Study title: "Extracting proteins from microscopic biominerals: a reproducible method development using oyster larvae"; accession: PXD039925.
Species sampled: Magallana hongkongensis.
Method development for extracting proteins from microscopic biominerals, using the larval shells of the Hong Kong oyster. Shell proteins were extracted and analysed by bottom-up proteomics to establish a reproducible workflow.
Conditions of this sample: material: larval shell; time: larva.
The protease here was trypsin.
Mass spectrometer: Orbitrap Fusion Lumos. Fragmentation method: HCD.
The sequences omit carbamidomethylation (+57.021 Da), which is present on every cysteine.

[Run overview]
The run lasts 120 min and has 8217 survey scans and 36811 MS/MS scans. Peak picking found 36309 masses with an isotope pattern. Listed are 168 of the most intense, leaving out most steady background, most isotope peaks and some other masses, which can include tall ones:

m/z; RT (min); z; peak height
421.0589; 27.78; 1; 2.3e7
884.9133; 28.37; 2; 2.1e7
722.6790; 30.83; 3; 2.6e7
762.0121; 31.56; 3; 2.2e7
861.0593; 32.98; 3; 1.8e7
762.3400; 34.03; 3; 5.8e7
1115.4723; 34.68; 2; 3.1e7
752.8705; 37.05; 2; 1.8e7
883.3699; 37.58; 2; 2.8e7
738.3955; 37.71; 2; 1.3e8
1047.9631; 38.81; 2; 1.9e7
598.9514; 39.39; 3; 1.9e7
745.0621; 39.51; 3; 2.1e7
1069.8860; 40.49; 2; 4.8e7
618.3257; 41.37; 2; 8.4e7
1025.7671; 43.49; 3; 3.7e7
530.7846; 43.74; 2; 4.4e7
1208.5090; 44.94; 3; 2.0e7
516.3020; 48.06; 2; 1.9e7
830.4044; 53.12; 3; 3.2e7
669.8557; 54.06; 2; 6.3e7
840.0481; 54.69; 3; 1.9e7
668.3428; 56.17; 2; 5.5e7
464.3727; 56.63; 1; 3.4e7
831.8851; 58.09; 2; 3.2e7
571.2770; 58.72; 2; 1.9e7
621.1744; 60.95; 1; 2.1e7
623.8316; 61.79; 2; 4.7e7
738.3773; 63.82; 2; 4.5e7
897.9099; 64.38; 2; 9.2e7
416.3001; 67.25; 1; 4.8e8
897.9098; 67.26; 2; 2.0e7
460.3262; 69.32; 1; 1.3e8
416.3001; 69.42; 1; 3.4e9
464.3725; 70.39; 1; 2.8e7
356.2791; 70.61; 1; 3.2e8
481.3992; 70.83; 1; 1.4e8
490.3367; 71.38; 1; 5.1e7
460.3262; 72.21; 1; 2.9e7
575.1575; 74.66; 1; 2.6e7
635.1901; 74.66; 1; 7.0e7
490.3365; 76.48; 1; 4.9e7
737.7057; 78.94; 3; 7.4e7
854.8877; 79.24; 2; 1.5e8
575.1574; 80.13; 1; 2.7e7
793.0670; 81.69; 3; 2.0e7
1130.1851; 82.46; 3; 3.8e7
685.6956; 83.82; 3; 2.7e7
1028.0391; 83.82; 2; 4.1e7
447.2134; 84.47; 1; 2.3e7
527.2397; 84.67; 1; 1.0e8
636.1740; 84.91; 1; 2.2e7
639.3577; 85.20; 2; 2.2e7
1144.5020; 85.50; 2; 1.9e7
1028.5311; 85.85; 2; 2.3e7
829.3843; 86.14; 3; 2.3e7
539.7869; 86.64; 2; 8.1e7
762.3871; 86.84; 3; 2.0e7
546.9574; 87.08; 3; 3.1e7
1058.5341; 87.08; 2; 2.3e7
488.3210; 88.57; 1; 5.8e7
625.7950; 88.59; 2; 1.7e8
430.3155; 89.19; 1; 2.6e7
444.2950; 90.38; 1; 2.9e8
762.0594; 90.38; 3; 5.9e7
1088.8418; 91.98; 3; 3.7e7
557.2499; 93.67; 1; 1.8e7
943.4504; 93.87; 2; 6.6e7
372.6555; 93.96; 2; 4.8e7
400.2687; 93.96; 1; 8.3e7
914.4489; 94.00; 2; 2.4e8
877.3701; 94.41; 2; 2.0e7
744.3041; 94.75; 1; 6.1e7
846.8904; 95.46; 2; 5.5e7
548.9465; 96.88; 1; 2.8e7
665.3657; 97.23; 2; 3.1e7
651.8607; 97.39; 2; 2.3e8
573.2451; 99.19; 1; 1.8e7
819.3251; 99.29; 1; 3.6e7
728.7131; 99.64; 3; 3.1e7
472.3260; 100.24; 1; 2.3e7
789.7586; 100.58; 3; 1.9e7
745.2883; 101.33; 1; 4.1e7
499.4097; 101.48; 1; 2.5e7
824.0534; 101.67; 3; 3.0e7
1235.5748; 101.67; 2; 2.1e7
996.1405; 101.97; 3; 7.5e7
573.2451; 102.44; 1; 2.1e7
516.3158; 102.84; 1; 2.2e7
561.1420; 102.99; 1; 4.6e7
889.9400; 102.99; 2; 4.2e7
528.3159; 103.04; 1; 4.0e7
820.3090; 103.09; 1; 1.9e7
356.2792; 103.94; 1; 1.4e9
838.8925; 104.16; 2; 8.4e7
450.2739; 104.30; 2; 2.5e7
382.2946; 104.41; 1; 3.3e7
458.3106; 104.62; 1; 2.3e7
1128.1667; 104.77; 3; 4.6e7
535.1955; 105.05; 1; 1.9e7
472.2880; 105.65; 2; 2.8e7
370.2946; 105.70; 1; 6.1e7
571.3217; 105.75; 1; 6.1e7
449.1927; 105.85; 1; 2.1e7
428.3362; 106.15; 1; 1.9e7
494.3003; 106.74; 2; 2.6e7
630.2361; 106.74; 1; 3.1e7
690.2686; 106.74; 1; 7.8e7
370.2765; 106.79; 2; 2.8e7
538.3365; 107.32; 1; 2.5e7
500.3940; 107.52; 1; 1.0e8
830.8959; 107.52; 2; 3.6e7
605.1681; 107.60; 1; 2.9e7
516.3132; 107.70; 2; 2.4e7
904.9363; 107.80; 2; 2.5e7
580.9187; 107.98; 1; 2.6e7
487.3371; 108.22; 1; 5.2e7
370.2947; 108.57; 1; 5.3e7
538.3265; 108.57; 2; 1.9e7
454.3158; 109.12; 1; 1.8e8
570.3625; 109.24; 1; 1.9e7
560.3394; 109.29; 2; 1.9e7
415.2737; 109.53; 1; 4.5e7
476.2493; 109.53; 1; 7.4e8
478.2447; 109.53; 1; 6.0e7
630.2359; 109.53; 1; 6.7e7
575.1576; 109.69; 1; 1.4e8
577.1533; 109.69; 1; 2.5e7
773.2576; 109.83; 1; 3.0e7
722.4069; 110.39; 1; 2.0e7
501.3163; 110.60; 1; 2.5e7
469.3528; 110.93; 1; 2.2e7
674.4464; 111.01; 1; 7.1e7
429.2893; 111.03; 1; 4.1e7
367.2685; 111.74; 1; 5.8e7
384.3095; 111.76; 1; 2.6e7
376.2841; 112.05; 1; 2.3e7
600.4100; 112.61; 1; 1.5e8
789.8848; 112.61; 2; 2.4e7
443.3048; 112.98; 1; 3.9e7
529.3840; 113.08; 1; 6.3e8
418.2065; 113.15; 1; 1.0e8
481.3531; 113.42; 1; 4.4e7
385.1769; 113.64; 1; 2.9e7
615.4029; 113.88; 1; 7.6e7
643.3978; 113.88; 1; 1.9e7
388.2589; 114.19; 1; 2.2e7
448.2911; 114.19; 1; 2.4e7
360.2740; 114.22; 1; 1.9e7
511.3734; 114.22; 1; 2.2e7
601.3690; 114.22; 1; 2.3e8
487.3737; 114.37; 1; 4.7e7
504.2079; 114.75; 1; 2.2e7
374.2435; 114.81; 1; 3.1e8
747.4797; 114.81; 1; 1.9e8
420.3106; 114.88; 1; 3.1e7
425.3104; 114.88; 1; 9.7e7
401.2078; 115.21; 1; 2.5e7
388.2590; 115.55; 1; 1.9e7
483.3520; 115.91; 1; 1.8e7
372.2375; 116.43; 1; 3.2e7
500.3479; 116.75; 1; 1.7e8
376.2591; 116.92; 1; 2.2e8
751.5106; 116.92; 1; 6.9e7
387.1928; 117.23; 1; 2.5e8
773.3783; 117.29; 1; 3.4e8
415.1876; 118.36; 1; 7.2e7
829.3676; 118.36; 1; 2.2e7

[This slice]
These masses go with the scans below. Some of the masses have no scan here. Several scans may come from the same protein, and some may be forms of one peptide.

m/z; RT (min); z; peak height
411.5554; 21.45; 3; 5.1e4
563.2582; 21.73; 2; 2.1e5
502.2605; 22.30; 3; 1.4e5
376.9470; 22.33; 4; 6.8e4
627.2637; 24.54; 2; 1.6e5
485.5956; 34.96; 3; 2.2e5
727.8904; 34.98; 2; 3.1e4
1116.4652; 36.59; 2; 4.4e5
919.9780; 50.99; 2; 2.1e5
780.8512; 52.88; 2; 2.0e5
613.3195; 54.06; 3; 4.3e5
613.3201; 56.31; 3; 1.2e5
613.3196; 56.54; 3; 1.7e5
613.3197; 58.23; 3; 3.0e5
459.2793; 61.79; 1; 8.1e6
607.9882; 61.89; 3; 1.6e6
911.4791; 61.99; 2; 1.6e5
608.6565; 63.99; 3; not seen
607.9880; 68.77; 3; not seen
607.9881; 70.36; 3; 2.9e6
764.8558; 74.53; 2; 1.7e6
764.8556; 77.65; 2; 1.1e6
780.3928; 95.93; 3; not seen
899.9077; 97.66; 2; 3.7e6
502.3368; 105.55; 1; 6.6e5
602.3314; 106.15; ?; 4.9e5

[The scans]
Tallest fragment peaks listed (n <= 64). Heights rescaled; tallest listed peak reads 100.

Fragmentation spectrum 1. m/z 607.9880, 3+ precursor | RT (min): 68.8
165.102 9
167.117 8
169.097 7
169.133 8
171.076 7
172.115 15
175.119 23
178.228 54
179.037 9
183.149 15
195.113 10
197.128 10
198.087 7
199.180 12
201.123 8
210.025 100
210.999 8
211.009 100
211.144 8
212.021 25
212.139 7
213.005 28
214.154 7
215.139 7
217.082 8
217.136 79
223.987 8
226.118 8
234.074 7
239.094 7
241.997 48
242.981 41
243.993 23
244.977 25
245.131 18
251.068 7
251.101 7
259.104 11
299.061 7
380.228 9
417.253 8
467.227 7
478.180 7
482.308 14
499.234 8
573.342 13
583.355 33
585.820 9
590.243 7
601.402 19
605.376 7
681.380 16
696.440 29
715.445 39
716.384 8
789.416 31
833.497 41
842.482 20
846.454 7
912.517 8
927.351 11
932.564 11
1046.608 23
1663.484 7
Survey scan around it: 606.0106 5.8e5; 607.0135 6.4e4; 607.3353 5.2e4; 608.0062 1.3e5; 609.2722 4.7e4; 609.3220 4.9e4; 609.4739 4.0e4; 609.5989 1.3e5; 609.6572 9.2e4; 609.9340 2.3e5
Interpretation: MLTN[Deamidated]TDVNVHITPLPR
Probability: 90%
Not ruled out: none close
Fragment ions:
y1: 175.119
a2: 217.136
b2: 245.131
y7(2+): 417.253
y4: 482.308
y10(2+): 573.342
y5: 583.355
y12(2+): 681.380
y6: 696.440
y14(2+): 789.416
y7: 833.497
y8: 932.564
y9: 1046.608

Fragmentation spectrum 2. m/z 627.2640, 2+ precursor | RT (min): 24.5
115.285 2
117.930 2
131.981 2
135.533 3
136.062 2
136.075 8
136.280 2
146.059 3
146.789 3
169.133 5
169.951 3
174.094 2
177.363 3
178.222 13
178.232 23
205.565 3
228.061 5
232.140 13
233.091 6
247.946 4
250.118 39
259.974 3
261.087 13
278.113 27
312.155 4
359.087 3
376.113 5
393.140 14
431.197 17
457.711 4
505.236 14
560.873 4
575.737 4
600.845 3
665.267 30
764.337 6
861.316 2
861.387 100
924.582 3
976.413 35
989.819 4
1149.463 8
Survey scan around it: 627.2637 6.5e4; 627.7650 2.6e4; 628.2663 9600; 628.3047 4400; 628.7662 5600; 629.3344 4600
Interpretation: NYDPVCGTDGR
Probability: 99%
Not ruled out: none close
Fragment ions:
immonium Y: 136.075
y2: 232.140
a2: 250.118
b2-17: 261.087
b2: 278.113
internal-DPV: 312.155
b3-17: 376.113
b3: 393.140
y8(2+): 431.197
y5: 505.236
y6: 665.267
y7: 764.337
y8: 861.387
y9: 976.413

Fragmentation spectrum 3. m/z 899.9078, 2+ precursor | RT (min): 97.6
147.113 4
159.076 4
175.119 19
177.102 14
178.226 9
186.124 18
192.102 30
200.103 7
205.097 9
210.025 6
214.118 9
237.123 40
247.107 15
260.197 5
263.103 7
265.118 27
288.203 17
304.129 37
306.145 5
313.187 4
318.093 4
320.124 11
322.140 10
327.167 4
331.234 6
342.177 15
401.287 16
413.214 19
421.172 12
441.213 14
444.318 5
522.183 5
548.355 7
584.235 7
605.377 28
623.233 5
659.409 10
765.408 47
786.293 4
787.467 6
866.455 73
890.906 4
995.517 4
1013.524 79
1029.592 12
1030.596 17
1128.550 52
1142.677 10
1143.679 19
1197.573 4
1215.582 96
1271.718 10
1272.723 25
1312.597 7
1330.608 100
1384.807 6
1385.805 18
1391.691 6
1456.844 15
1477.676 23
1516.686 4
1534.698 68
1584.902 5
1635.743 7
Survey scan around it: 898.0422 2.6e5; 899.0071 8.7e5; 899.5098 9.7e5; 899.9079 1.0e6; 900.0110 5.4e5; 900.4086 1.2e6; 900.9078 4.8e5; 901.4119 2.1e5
Interpretation: YTGFDSDFTCGFILR
Probability: 99%
Not ruled out: none close
Fragment ions:
internal-TG: 159.076
y1: 175.119
internal-GF-28: 177.102
internal-GF: 205.097
a2: 237.123
b2-18: 247.107
internal-FD: 263.103
b2: 265.118
y2: 288.203
b3-18: 304.129
internal-TGF: 306.145
internal-DSD: 318.093
internal-GFD: 320.124
b3: 322.140
y3: 401.287
internal-TGFD: 421.172
y4: 548.355
b5: 584.235
y5: 605.377
y6: 765.408
b7: 786.293
y7: 866.455
parent-18(2+): 890.906
y8-18: 995.517
y8: 1013.524
y9: 1128.550
y10-18: 1197.573
y10: 1215.582
y11-18: 1312.597
y11: 1330.608
y12: 1477.676
y13-18: 1516.686
y13: 1534.698
y14: 1635.743
Apparently also in the isolation window: NVQALEIELQSQLALK [z=2] - y1 147.113, b2 214.118, y2 260.197, y3 331.234, b3 342.177, b4 413.214, y4 444.318, y6 659.409, y7 787.467, y9 1029.592, y10 1142.677, y11 1271.718, y12 1384.807

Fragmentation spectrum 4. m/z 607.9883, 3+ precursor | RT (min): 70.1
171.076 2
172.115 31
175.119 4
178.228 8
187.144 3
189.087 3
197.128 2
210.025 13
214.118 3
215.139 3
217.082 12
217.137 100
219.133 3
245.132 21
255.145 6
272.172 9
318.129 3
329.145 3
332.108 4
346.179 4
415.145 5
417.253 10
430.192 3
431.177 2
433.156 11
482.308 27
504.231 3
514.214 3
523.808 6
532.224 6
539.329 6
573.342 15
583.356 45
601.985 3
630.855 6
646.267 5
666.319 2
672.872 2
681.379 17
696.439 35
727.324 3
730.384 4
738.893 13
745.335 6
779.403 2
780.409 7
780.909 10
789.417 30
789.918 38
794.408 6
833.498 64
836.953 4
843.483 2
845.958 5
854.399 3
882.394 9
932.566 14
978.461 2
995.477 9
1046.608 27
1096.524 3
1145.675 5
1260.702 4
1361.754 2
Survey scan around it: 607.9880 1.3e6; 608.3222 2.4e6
Same precursor as scan 1. Recurring here: that scan's y6, y7, y7(2+), y8, y9, y10(2+), y12(2+) and y14(2+).
Interpretation: MLTN[Deamidated]TDVNVHITPLPR
Probability: 99%
Not ruled out: none close
Fragment ions:
y1: 175.119
internal-LT-28: 187.144
internal-TN[Deamidated]-28: 189.087
internal-LT-18: 197.128
internal-VN: 214.118
internal-LT: 215.139
internal-TN[Deamidated]: 217.082
a2: 217.137
b2: 245.132
y2-17: 255.145
y2: 272.172
internal-TN[Deamidated]T: 318.129
internal-DVN: 329.145
internal-N[Deamidated]TD: 332.108
b3: 346.179
y7(2+): 417.253
internal-TDVN: 430.192
internal-N[Deamidated]TDV: 431.177
internal-TN[Deamidated]TD: 433.156
y4: 482.308
y9(2+): 523.808
y10(2+): 573.342
y5: 583.356
parent-18(3+): 601.985
y11(2+): 630.855
y12-17(2+): 672.872
y12(2+): 681.379
y6: 696.439
y13-17(2+): 730.384
y13(2+): 738.893
y14-18(2+): 780.409
y14-17(2+): 780.909
y14(2+): 789.417
y14(2+) 13C: 789.918
y7: 833.498
y15-18(2+): 836.953
y15(2+): 845.958
y8: 932.566
y9: 1046.608
y10: 1145.675
y11: 1260.702
y12: 1361.754

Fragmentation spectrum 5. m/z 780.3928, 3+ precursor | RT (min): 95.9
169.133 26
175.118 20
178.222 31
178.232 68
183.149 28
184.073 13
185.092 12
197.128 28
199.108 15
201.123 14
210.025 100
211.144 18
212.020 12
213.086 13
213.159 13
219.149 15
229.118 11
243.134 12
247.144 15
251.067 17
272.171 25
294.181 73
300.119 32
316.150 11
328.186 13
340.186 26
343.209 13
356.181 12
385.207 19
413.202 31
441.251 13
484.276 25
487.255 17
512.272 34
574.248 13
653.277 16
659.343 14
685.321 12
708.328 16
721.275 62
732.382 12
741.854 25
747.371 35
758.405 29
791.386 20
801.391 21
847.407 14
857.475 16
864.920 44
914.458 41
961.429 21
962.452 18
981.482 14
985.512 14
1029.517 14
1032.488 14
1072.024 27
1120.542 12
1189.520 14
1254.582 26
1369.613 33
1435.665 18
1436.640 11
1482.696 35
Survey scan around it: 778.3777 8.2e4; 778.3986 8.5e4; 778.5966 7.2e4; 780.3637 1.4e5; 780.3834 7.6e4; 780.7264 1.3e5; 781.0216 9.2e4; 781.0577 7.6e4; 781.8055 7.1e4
Interpretation: VPSDIVFVLDGSESLKDEDFK
Probability: 99%
Not ruled out: none close
Fragment ions:
a2: 169.133
b2: 197.128
y2: 294.181
internal-PSD: 300.119
internal-SDI: 316.150
internal-DIV: 328.186
internal-VLDG: 385.207
internal-PSDI: 413.202
a5: 484.276
b5: 512.272
y5: 653.277
internal-PSDIVF: 659.343
y13(2+): 741.854
y20(3+): 747.371
b7: 758.405
y14(2+): 791.386
b8: 857.475
y15(2+): 864.920
y16(2+): 914.458
y8: 981.482
y19(2+): 1072.024
y20(2+): 1120.542
y11: 1254.582
y12: 1369.613
y13: 1482.696

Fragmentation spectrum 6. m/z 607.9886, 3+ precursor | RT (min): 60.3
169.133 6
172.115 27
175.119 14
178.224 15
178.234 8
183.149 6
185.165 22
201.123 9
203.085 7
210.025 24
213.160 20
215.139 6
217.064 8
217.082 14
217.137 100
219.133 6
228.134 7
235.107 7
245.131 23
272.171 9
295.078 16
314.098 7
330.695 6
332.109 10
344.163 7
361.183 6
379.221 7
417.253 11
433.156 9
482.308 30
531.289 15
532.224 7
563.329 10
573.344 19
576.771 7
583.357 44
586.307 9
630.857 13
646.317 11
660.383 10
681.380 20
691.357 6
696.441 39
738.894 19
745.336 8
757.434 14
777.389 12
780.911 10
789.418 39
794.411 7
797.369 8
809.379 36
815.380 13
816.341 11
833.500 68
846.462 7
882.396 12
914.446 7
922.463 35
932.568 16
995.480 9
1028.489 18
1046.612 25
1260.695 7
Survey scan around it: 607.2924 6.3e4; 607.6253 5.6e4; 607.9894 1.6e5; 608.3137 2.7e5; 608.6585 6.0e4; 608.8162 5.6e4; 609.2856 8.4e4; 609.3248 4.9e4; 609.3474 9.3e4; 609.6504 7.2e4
Same precursor as scan 4, but 10 min earlier. Shared peaks include scan 4's y8, y9, y10(2+), y11, y11(2+), y12(2+), y13(2+) and y14(2+).
Interpretation: MLTN[Deamidated]TDVNVHITPLPR
Probability: 99%
Not ruled out: none close
Fragment ions:
y1: 175.119
internal-LT: 215.139
internal-TN[Deamidated]: 217.082
a2: 217.137
b2: 245.131
y2: 272.171
internal-N[Deamidated]TD-18: 314.098
internal-N[Deamidated]TD: 332.109
y7(2+): 417.253
internal-TN[Deamidated]TD: 433.156
y4: 482.308
y10(2+): 573.344
y5: 583.357
y11(2+): 630.857
y12(2+): 681.380
y6: 696.441
y13(2+): 738.894
y14-17(2+): 780.911
y14(2+): 789.418
y7: 833.500
y8: 932.568
y9: 1046.612
y11: 1260.695

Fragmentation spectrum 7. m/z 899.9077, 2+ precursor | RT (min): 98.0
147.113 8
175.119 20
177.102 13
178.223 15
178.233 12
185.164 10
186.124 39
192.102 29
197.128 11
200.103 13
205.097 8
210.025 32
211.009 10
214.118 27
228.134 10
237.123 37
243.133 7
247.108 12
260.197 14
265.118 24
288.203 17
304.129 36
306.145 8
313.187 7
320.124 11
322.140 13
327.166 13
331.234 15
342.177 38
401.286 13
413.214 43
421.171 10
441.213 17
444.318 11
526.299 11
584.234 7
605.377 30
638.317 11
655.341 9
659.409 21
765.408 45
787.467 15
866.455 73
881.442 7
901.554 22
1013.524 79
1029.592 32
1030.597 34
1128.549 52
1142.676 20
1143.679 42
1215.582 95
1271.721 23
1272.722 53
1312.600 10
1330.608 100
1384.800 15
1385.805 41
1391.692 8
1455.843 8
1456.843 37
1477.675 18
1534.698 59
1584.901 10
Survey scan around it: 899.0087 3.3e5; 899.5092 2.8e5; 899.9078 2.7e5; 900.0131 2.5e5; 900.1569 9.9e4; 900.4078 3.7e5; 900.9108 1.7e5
Same precursor as scan 3 and at about the same time. Shared peaks include that scan's y6, y7, y8, y9, y10, y11, y12 and y13.
Interpretation: YTGFDSDFTCGFILR
Probability: 99%
Not ruled out: none close
Fragment ions:
y1: 175.119
internal-GF-28: 177.102
internal-GF: 205.097
a2: 237.123
b2-18: 247.108
b2: 265.118
y2: 288.203
b3-18: 304.129
internal-TGF: 306.145
internal-GFD: 320.124
b3: 322.140
y3: 401.286
internal-TGFD: 421.171
b5: 584.234
y5: 605.377
y6: 765.408
y7: 866.455
y8: 1013.524
y9: 1128.549
y10: 1215.582
y11-18: 1312.600
y11: 1330.608
y12: 1477.675
y13: 1534.698
Apparently also in the isolation window: NVQALEIELQSQLALK [z=2] - y1 147.113, b2 214.118, y2 260.197, y3 331.234, b3 342.177, b4 413.214, y4 444.318, b5 526.299, b6 655.341, y6 659.409, y7 787.467, y9 1029.592, y10 1142.676, y11 1271.721, y12 1384.800, y13 1455.843

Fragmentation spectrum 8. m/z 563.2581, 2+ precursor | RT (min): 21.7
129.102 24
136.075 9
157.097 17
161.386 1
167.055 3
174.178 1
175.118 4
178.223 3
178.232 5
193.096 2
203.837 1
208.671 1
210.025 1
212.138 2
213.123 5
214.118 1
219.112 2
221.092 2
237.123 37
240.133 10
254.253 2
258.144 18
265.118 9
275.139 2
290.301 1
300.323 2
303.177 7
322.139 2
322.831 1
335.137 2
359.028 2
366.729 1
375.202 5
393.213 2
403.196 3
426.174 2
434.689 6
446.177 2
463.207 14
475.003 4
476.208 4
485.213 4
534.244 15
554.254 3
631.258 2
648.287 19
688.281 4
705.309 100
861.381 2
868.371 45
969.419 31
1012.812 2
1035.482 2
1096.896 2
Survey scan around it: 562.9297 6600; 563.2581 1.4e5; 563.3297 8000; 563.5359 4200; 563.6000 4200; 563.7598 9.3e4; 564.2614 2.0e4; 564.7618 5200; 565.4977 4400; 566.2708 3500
Interpretation: GVTYGNACGAR
Probability: 99%
Not ruled out: none close
Fragment ions:
a2: 129.102
immonium Y: 136.075
b2: 157.097
y1: 175.118
internal-YG-28: 193.096
internal-YG: 221.092
internal-TY-28: 237.123
b3-18: 240.133
b3: 258.144
internal-TY: 265.118
y3: 303.177
internal-TYG: 322.139
internal-YGN: 335.137
b4-18: 403.196
y8-17(2+): 426.174
y8(2+): 434.689
y4-17: 446.177
y4: 463.207
y9-18(2+): 476.208
y9(2+): 485.213
y5: 534.244
parent-18(2+): 554.254
y6-17: 631.258
y6: 648.287
y7-17: 688.281
y7: 705.309
y8: 868.371
y9: 969.419

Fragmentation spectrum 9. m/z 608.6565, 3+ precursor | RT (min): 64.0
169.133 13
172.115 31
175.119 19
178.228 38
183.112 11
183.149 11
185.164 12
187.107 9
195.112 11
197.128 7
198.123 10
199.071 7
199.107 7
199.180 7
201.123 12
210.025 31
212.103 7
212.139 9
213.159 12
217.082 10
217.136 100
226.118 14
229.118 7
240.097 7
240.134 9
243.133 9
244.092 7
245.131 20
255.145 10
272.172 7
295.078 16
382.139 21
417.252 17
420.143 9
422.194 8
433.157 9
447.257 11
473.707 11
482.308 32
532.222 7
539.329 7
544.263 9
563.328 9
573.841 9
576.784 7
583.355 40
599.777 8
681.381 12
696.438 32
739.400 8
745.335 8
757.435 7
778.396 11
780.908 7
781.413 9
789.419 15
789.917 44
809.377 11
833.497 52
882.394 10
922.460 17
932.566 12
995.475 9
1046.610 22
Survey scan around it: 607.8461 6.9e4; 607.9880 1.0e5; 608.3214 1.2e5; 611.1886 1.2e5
Interpretation: MLTN[Deamidated]TDVNVHITPLPR with an M+2 precursor
Probability: 90%
Not ruled out: none close
Fragment ions:
y1: 175.119
internal-TN[Deamidated]-18: 199.071
internal-TP: 199.107
internal-TN[Deamidated]: 217.082
a2: 217.136
b2: 245.131
y2-17: 255.145
y2: 272.172
y7(2+): 417.252
internal-TN[Deamidated]TD: 433.157
y4: 482.308
y5: 583.355
y12(2+): 681.381
y6: 696.438
y14-17(2+): 780.908
y14-17(2+) 13C: 781.413
y14(2+): 789.419
y14(2+) 13C: 789.917
y7: 833.497
y8: 932.566
y9: 1046.610

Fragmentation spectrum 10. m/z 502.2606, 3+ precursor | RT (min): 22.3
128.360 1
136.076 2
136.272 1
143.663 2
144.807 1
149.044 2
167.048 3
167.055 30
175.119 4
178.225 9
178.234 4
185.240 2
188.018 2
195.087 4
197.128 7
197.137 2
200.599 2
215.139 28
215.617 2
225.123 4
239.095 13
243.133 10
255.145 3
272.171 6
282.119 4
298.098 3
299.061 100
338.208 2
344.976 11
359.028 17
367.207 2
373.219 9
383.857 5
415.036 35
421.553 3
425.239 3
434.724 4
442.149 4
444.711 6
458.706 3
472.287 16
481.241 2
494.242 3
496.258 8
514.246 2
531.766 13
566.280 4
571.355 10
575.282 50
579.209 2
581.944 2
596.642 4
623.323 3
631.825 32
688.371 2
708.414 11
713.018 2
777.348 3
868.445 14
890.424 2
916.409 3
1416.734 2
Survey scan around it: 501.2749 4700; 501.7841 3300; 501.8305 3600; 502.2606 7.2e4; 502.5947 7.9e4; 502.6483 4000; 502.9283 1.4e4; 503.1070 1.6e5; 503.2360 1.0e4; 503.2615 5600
Interpretation: ELISGHCHVVTPR
Probability: 99%
Not ruled out: none close
Fragment ions:
y1: 175.119
internal-GH: 195.087
a2: 215.139
b2-18: 225.123
b2: 243.133
y2-17: 255.145
y2: 272.171
internal-SGH: 282.119
internal-HC: 298.098
b3-18: 338.208
y3: 373.219
y10(3+): 383.857
y11(3+): 421.553
b4-18: 425.239
y7(2+): 434.724
internal-SGHC: 442.149
b8-18(2+): 458.706
y4: 472.287
parent-18(3+): 496.258
y9(2+): 531.766
y10-18(2+): 566.280
y5: 571.355
y10(2+): 575.282
y11(2+): 631.825
y12(2+): 688.371
y6: 708.414
y7: 868.445
b8-18: 916.409

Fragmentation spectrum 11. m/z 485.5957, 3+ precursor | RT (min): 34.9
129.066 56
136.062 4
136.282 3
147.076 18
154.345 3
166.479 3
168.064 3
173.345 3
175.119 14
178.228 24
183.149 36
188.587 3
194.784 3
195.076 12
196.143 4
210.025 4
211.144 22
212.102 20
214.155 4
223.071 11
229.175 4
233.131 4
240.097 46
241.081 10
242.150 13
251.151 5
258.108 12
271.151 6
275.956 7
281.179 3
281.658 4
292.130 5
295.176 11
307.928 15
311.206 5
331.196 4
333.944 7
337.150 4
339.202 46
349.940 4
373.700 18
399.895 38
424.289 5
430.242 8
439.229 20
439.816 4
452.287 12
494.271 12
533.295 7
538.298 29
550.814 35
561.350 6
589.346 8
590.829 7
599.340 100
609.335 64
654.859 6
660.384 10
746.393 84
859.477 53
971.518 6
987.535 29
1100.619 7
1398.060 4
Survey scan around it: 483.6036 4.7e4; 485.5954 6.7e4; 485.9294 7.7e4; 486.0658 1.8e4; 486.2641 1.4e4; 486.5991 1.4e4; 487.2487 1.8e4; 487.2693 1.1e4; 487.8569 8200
Interpretation: EQPLQLHAVTYR
Probability: 99%
Not ruled out: none close
Fragment ions:
y1: 175.119
internal-PL-28: 183.149
internal-PL: 211.144
internal-LQ-28: 214.155
b2-18: 240.097
b2-17: 241.081
internal-LQ: 242.150
internal-LH: 251.151
b2: 258.108
b3-18: 337.150
internal-QPL: 339.202
y6(2+): 373.700
y10(3+): 399.895
y7(2+): 430.242
y3: 439.229
internal-PLQL: 452.287
y8(2+): 494.271
y4: 538.298
y9(2+): 550.814
internal-PLQLH: 589.346
y10-17(2+): 590.829
y10(2+): 599.340
y5: 609.335
y11-17(2+): 654.859
internal-PLQLHA: 660.384
y6: 746.393
y7: 859.477
y8: 987.535
y9: 1100.619

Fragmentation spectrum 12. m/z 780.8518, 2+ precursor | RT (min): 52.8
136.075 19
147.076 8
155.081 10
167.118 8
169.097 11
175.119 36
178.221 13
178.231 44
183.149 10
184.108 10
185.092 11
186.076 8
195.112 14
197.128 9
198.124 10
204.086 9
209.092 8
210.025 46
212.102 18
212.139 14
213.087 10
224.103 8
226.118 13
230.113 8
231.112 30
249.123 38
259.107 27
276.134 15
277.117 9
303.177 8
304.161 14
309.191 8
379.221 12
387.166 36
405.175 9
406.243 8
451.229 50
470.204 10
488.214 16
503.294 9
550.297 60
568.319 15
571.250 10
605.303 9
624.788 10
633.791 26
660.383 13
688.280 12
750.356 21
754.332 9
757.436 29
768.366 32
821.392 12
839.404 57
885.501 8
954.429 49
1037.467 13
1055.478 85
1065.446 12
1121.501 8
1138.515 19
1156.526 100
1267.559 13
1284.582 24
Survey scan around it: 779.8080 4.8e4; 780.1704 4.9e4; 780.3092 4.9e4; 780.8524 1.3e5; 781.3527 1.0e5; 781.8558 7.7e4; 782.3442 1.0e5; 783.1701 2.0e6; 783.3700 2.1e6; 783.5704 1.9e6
Interpretation: EFQTTDAW[Dioxidation]VFER
Probability: 90%
Not ruled out: none close
Fragment ions:
y1: 175.119
internal-QT-18: 212.102
internal-QT: 230.113
a2: 249.123
b2-18: 259.107
internal-FQ: 276.134
b2: 277.117
y2: 304.161
b3-18: 387.166
b3: 405.175
y3: 451.229
b4-18: 488.214
y4: 550.297
y10-18(2+): 633.791
y5-18: 750.356
y5: 768.366
y6-18: 821.392
y6: 839.404
y7: 954.429
y8-18: 1037.467
y8: 1055.478
y9-18: 1138.515
y9: 1156.526
y10-17: 1267.559
y10: 1284.582

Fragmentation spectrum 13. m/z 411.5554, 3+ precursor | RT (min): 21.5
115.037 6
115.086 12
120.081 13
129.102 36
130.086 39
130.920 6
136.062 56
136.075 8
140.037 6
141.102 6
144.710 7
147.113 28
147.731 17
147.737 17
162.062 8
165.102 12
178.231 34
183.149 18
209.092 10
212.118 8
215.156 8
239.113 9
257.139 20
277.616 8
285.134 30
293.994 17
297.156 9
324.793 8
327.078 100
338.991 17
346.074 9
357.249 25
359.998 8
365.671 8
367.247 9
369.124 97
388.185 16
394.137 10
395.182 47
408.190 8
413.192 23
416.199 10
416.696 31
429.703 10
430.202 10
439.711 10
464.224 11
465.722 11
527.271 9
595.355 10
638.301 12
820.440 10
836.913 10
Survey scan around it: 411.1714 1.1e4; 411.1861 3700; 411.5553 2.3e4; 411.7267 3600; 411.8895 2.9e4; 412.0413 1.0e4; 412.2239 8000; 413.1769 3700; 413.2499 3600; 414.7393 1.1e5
Interpretation: HFQPQHTPIK
Probability: 90%
Not ruled out: none close
Fragment ions:
immonium F: 120.081
y1-18: 129.102
y1-17: 130.086
y1: 147.113
a2: 257.139
b2: 285.134
y3: 357.249
b6(2+): 388.185
b3-18: 395.182
b3: 413.192
b7-18(2+): 429.703
b7-18(2+) 13C: 430.202
internal-PQHT: 464.224
y5: 595.355
b5: 638.301

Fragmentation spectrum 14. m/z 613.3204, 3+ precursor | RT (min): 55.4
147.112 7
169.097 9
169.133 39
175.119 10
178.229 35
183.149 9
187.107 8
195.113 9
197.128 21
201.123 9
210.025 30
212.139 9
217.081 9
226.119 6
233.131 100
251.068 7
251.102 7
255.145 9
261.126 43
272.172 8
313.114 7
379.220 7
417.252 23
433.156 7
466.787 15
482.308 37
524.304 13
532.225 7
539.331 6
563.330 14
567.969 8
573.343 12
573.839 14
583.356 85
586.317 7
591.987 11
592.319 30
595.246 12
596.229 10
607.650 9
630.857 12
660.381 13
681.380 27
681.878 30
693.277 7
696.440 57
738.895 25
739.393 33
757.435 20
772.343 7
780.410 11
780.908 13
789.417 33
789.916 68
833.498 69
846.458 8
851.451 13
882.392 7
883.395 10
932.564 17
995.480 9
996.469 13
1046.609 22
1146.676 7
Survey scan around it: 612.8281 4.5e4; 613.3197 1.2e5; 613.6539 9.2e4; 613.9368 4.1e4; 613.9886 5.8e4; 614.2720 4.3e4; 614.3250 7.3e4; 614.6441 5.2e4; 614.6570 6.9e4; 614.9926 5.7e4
Compared with scan 6, this peptide measures about 16.00 Da heavier. Shared peaks include that scan's y7(2+), y8, y9, y10(2+), y11(2+), y12(2+), y13(2+) and y14(2+). Shifted by that mass: that scan's b2 to 261.126.
Interpretation: M[Oxidation]LTN[Deamidated]TDVNVHITPLPR
Probability: 98%
Not ruled out: none close
Fragment ions:
y1: 175.119
b2-64: 197.128
internal-TN[Deamidated]: 217.081
a2: 233.131
y2-17: 255.145
b2: 261.126
y2: 272.172
y7(2+): 417.252
internal-TN[Deamidated]TD: 433.156
y8(2+): 466.787
y4: 482.308
y10(2+): 573.343
y10(2+) 13C: 573.839
y5: 583.356
parent-64(3+): 591.987
parent-17(3+): 607.650
y11(2+): 630.857
y12(2+): 681.380
y12(2+) 13C: 681.878
b6: 693.277
y6: 696.440
y13(2+): 738.895
y13(2+) 13C: 739.393
y14-18(2+): 780.410
y14-17(2+): 780.908
y14(2+): 789.417
y7: 833.498
y8: 932.564
y9: 1046.609

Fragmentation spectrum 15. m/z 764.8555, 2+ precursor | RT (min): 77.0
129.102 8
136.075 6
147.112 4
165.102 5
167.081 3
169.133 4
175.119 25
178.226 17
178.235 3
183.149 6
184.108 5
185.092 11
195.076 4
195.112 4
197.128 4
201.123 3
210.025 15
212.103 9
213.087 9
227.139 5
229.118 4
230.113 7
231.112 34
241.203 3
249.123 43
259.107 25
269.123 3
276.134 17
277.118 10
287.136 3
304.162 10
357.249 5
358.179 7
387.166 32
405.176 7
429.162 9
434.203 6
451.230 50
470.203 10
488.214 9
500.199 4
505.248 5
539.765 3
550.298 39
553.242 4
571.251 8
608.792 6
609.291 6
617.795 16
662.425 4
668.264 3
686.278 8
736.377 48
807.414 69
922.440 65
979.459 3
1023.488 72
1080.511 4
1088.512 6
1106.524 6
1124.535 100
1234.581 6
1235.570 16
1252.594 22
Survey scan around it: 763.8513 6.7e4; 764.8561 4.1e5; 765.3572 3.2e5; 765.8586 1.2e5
Compared with scan 12, this peptide measures about 31.99 Da lighter. Recurring here: that scan's b2, b3, y1, y2, y3 and y4. Moved by the same mass: scan 12's y5 to 736.377, y6 to 807.414, y7 to 922.440, y8 to 1023.488, y9 to 1124.535.
Interpretation: EFQTTDAWVFER
Probability: 99%
Not ruled out: none close
Fragment ions:
y1: 175.119
internal-QT-18: 212.103
internal-QT: 230.113
a2: 249.123
b2-18: 259.107
internal-FQ: 276.134
b2: 277.118
y2-17: 287.136
y2: 304.162
b3-18: 387.166
b3: 405.176
y3-17: 434.203
y3: 451.230
b4-18: 488.214
y4: 550.298
y10-18(2+): 617.795
y5: 736.377
y6: 807.414
y7: 922.440
y8: 1023.488
y9-18: 1106.524
y9: 1124.535
y10-18: 1234.581
y10-17: 1235.570
y10: 1252.594

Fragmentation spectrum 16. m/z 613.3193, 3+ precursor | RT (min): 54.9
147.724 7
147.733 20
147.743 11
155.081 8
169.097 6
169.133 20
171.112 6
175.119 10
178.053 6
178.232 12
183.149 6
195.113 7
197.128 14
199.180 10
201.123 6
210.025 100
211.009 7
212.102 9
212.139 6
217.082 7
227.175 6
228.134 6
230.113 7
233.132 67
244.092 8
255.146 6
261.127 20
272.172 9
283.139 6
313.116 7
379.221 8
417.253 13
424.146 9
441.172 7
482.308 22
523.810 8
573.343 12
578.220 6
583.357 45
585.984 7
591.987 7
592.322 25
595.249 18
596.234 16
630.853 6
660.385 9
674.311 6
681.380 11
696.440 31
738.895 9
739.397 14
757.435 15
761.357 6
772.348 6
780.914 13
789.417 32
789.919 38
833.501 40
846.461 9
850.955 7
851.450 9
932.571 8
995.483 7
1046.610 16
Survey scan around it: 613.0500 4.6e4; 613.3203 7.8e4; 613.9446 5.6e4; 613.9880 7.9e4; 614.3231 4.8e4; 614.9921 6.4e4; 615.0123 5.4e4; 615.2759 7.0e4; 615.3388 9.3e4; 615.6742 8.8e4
The same precursor as scan 14. Shared peaks include that scan's y7(2+), y8, y9, y10(2+), y11(2+), y12(2+), y13(2+) and y14(2+).
Interpretation: M[Oxidation]LTN[Deamidated]TDVNVHITPLPR
Probability: 90%
Not ruled out: none close
Fragment ions:
y1: 175.119
b2-64: 197.128
internal-TN[Deamidated]: 217.082
a2: 233.132
y2-17: 255.146
b2: 261.127
y2: 272.172
y7(2+): 417.253
y4: 482.308
y9(2+): 523.810
y10(2+): 573.343
y5: 583.357
parent-64(3+): 591.987
y11(2+): 630.853
y12(2+): 681.380
y6: 696.440
y13(2+): 738.895
y13(2+) 13C: 739.397
y14(2+): 789.417
y14(2+) 13C: 789.919
y7: 833.501
y8: 932.571
y9: 1046.610

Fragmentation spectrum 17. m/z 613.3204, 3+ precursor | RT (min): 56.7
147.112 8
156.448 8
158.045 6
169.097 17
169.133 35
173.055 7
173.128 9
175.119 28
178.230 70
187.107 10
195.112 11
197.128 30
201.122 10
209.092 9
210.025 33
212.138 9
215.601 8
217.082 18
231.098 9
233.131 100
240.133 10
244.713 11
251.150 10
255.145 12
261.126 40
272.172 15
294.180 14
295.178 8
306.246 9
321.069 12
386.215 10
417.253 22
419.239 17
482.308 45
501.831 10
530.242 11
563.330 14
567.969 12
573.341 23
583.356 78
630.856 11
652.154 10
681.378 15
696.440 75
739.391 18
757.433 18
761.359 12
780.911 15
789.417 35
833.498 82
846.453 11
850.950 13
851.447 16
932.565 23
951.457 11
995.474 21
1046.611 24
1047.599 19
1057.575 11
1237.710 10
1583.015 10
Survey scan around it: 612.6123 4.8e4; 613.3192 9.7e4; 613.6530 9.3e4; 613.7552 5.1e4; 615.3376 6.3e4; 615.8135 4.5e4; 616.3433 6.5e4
Same precursor as scan 14. Shared peaks include scan 14's y7, y7(2+), y8, y9, y10(2+), y11(2+), y12(2+) and y14(2+).
Interpretation: M[Oxidation]LTN[Deamidated]TDVNVHITPLPR
Probability: 90%
Not ruled out: none close
Fragment ions:
y1: 175.119
b2-64: 197.128
internal-TN[Deamidated]: 217.082
a2: 233.131
internal-HI: 251.150
y2-17: 255.145
b2: 261.126
y2: 272.172
y7(2+): 417.253
y4: 482.308
y10(2+): 573.341
y5: 583.356
y11(2+): 630.856
y12(2+): 681.378
y6: 696.440
y14-17(2+): 780.911
y14(2+): 789.417
y7: 833.498
y8: 932.565
y9: 1046.611

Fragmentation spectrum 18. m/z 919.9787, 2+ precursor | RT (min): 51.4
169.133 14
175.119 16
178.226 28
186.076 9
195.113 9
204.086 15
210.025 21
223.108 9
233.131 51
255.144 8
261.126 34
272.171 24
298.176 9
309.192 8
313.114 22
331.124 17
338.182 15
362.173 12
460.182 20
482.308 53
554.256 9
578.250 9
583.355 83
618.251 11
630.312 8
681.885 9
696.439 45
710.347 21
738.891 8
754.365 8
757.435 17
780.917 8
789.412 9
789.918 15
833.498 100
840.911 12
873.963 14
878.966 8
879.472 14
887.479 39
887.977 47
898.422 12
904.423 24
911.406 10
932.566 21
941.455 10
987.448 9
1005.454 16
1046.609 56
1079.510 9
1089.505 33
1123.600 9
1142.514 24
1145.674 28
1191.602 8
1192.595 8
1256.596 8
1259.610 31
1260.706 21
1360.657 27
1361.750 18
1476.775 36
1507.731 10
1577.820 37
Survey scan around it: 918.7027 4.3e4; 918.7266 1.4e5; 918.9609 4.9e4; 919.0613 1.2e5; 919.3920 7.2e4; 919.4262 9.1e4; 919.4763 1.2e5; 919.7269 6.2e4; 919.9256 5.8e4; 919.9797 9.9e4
Interpretation: M[Oxidation]LTN[Deamidated]TDVNVHITPLPR with an M+1 precursor
Probability: 90%
Not ruled out: none close
Fragment ions:
y1: 175.119
a2: 233.131
y2-17: 255.144
b2: 261.126
y2: 272.171
b3-64: 298.176
b3: 362.173
y4: 482.308
b5: 578.250
y5: 583.355
y6: 696.439
y13(2+): 738.891
y14(2+): 789.412
y14(2+) 13C: 789.918
y7: 833.498
parent-64(2+): 887.479
parent-64(2+) 13C: 887.977
y8: 932.566
b9-64: 941.455
b9-18: 987.448
b9: 1005.454
y9: 1046.609
b10: 1142.514
y10: 1145.674
b11-64: 1191.602
b11-64 13C: 1192.595
y11: 1260.706
y12: 1361.750
y13: 1476.775
y14: 1577.820

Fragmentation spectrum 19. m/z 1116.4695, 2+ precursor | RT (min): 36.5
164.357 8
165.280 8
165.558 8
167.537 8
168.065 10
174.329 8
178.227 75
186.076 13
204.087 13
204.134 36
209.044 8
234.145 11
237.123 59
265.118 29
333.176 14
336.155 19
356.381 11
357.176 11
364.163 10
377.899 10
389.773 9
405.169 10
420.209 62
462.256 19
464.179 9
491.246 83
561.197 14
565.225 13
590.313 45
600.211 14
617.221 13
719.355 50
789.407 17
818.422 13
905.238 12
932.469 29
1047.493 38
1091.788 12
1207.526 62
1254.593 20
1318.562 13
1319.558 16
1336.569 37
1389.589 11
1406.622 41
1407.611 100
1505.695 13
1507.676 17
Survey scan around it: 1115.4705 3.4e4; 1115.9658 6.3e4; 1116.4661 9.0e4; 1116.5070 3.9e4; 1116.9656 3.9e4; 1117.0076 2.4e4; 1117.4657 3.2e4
Interpretation: TYAN[Deamidated]DCVAKCDNVEVASEGK with an M+1 precursor
Probability: 85%
Not ruled out: something unlisted [15%]
Fragment ions:
y2: 204.134
a2: 237.123
b2: 265.118
y3: 333.176
b3: 336.155
y4: 420.209
y5: 491.246
y6: 590.313
y7: 719.355
y8: 818.422
y9: 932.469
y10: 1047.493
y11: 1207.526

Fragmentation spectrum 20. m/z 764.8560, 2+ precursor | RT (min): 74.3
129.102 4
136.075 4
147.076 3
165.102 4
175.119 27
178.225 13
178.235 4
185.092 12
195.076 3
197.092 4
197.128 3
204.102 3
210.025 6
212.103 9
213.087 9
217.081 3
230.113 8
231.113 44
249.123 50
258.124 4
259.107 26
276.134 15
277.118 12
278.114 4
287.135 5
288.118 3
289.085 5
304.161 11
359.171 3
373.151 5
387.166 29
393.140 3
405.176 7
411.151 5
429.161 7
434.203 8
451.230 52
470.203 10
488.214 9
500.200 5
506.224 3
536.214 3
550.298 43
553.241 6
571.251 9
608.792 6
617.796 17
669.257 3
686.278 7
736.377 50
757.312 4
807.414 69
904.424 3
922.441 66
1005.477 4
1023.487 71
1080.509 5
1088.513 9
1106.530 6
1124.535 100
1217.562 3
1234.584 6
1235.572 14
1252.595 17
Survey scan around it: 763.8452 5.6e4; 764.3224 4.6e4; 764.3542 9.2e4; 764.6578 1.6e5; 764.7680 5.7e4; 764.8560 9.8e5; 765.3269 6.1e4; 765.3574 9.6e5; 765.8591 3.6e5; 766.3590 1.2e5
The same precursor as scan 15, but 3 min earlier. The peaks in common include that scan's y3, y4, y5, y6, y7, y8, y9 and y10.
Interpretation: EFQTTDAWVFER
Probability: 99%
Not ruled out: none close
Fragment ions:
y1: 175.119
internal-QT-18: 212.103
internal-TD: 217.081
internal-QT: 230.113
a2: 249.123
internal-AW: 258.124
b2-18: 259.107
internal-FQ: 276.134
b2: 277.118
y2-17: 287.135
internal-TDA: 288.118
y2: 304.161
internal-DAW: 373.151
b3-18: 387.166
b3: 405.176
y3-17: 434.203
y3: 451.230
b4-18: 488.214
b4: 506.224
y4: 550.298
y10-18(2+): 617.796
y5: 736.377
y6: 807.414
y7-18: 904.424
y7: 922.441
y8-18: 1005.477
y8: 1023.487
y9-18: 1106.530
y9: 1124.535
y10-18: 1234.584
y10-17: 1235.572
y10: 1252.595

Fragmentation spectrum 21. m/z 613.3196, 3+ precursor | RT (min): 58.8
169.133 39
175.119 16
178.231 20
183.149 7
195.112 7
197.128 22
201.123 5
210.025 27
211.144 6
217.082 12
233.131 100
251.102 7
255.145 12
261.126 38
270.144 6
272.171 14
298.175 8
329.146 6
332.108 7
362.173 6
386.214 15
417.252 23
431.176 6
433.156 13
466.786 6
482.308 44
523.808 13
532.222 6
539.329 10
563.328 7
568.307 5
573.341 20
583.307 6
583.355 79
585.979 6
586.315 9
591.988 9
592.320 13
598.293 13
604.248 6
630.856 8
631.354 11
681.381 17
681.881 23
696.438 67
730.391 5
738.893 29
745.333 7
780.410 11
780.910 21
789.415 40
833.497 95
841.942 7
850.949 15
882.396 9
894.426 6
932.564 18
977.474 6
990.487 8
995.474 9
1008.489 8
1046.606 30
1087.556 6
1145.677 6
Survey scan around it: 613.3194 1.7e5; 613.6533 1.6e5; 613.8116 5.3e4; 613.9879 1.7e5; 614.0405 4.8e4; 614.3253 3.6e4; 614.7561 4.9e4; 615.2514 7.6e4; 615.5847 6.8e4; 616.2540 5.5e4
Same precursor as scan 16, but 4 min later. Shared peaks include scan 16's y8, y9, y9(2+), y10(2+), y11(2+), y12(2+), y13(2+) and y14(2+).
Interpretation: M[Oxidation]LTN[Deamidated]TDVNVHITPLPR
Probability: 98%
Not ruled out: none close
Fragment ions:
y1: 175.119
internal-PL-28: 183.149
b2-64: 197.128
internal-PL: 211.144
internal-TN[Deamidated]: 217.082
a2: 233.131
y2-17: 255.145
b2: 261.126
y2: 272.171
b3-64: 298.175
internal-DVN: 329.146
internal-N[Deamidated]TD: 332.108
b3: 362.173
y7(2+): 417.252
internal-N[Deamidated]TDV: 431.176
internal-TN[Deamidated]TD: 433.156
y8(2+): 466.786
y4: 482.308
y9(2+): 523.808
y10(2+): 573.341
y5: 583.355
parent-64(3+): 591.988
parent-64(3+) 13C: 592.320
y11(2+): 630.856
y11(2+) 13C: 631.354
y12(2+): 681.381
y12(2+) 13C: 681.881
y6: 696.438
y13(2+): 738.893
y14-18(2+): 780.410
y14-17(2+): 780.910
y14(2+): 789.415
y7: 833.497
y8: 932.564
y9: 1046.606
y10: 1145.677

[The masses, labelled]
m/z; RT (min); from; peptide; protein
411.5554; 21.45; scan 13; HFQPQHTPIK; EF-hand domain-containing protein (A0A8W8KF19)
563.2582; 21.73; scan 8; GVTYGNACGAR; Kazal-like domain-containing protein (A0A8W8K3D8)
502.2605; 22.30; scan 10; ELISGHCHVVTPR; EF-hand domain-containing protein (A0A8W8KF19)
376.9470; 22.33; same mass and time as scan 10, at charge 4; ELISGHCHVVTPR; EF-hand domain-containing protein (A0A8W8KF19)
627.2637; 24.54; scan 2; NYDPVCGTDGR; Kazal-like domain-containing protein (A0A8W8K3D8)
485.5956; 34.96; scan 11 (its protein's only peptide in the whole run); EQPLQLHAVTYR; Cystatin domain-containing protein (A0A8W8LPH4) (rests on one peptide)
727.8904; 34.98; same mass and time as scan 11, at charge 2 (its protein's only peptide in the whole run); EQPLQLHAVTYR; Cystatin domain-containing protein (A0A8W8LPH4) (rests on one peptide)
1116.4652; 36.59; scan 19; TYAN[Deamidated]DCVAKCDNVEVASEGK with an M+1 precursor; Kazal-like domain-containing protein (A0A8W8K3D8)
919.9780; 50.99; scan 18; M[Oxidation]LTN[Deamidated]TDVNVHITPLPR with an M+1 precursor; EF-hand domain-containing protein (A0A8W8KF19)
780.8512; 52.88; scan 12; EFQTTDAW[Dioxidation]VFER; EF-hand domain-containing protein (A0A8W8KF19)
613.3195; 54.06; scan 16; M[Oxidation]LTN[Deamidated]TDVNVHITPLPR; EF-hand domain-containing protein (A0A8W8KF19)
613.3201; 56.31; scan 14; M[Oxidation]LTN[Deamidated]TDVNVHITPLPR; EF-hand domain-containing protein (A0A8W8KF19)
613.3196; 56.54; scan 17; M[Oxidation]LTN[Deamidated]TDVNVHITPLPR; EF-hand domain-containing protein (A0A8W8KF19)
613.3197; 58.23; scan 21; M[Oxidation]LTN[Deamidated]TDVNVHITPLPR; EF-hand domain-containing protein (A0A8W8KF19)
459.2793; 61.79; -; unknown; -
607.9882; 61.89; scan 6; MLTN[Deamidated]TDVNVHITPLPR; EF-hand domain-containing protein (A0A8W8KF19)
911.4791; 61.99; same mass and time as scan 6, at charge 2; MLTN[Deamidated]TDVNVHITPLPR; EF-hand domain-containing protein (A0A8W8KF19)
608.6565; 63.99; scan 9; MLTN[Deamidated]TDVNVHITPLPR with an M+2 precursor; EF-hand domain-containing protein (A0A8W8KF19)
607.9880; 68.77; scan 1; MLTN[Deamidated]TDVNVHITPLPR; EF-hand domain-containing protein (A0A8W8KF19)
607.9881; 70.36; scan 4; MLTN[Deamidated]TDVNVHITPLPR; EF-hand domain-containing protein (A0A8W8KF19)
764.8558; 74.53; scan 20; EFQTTDAWVFER; EF-hand domain-containing protein (A0A8W8KF19)
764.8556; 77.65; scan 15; EFQTTDAWVFER; EF-hand domain-containing protein (A0A8W8KF19)
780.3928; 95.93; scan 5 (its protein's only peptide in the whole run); VPSDIVFVLDGSESLKDEDFK; Uncharacterized protein (A0A8W8NQW9) (rests on one peptide)
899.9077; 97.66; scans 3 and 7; YTGFDSDFTCGFILR; EF-hand domain-containing protein (A0A8W8KF19)
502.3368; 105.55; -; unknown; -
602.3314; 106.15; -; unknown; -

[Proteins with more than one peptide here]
- Scans 1, 3, 4, 6, 7, 9, 10, 12, 13, 14, 15, 16, 17, 18, 20 and 21: 5 peptides of EF-hand domain-containing protein (A0A8W8KF19, Magallana gigas). These scans cover residues 32-44, 49-63, 78-93, 143-154 and 156-165 of its 546 residues.
- Scans 2, 8 and 19: 3 peptides of Kazal-like domain-containing protein (A0A8W8K3D8, Magallana gigas). These scans cover residues 80-90, 129-139 and 171-190 of its 229 residues.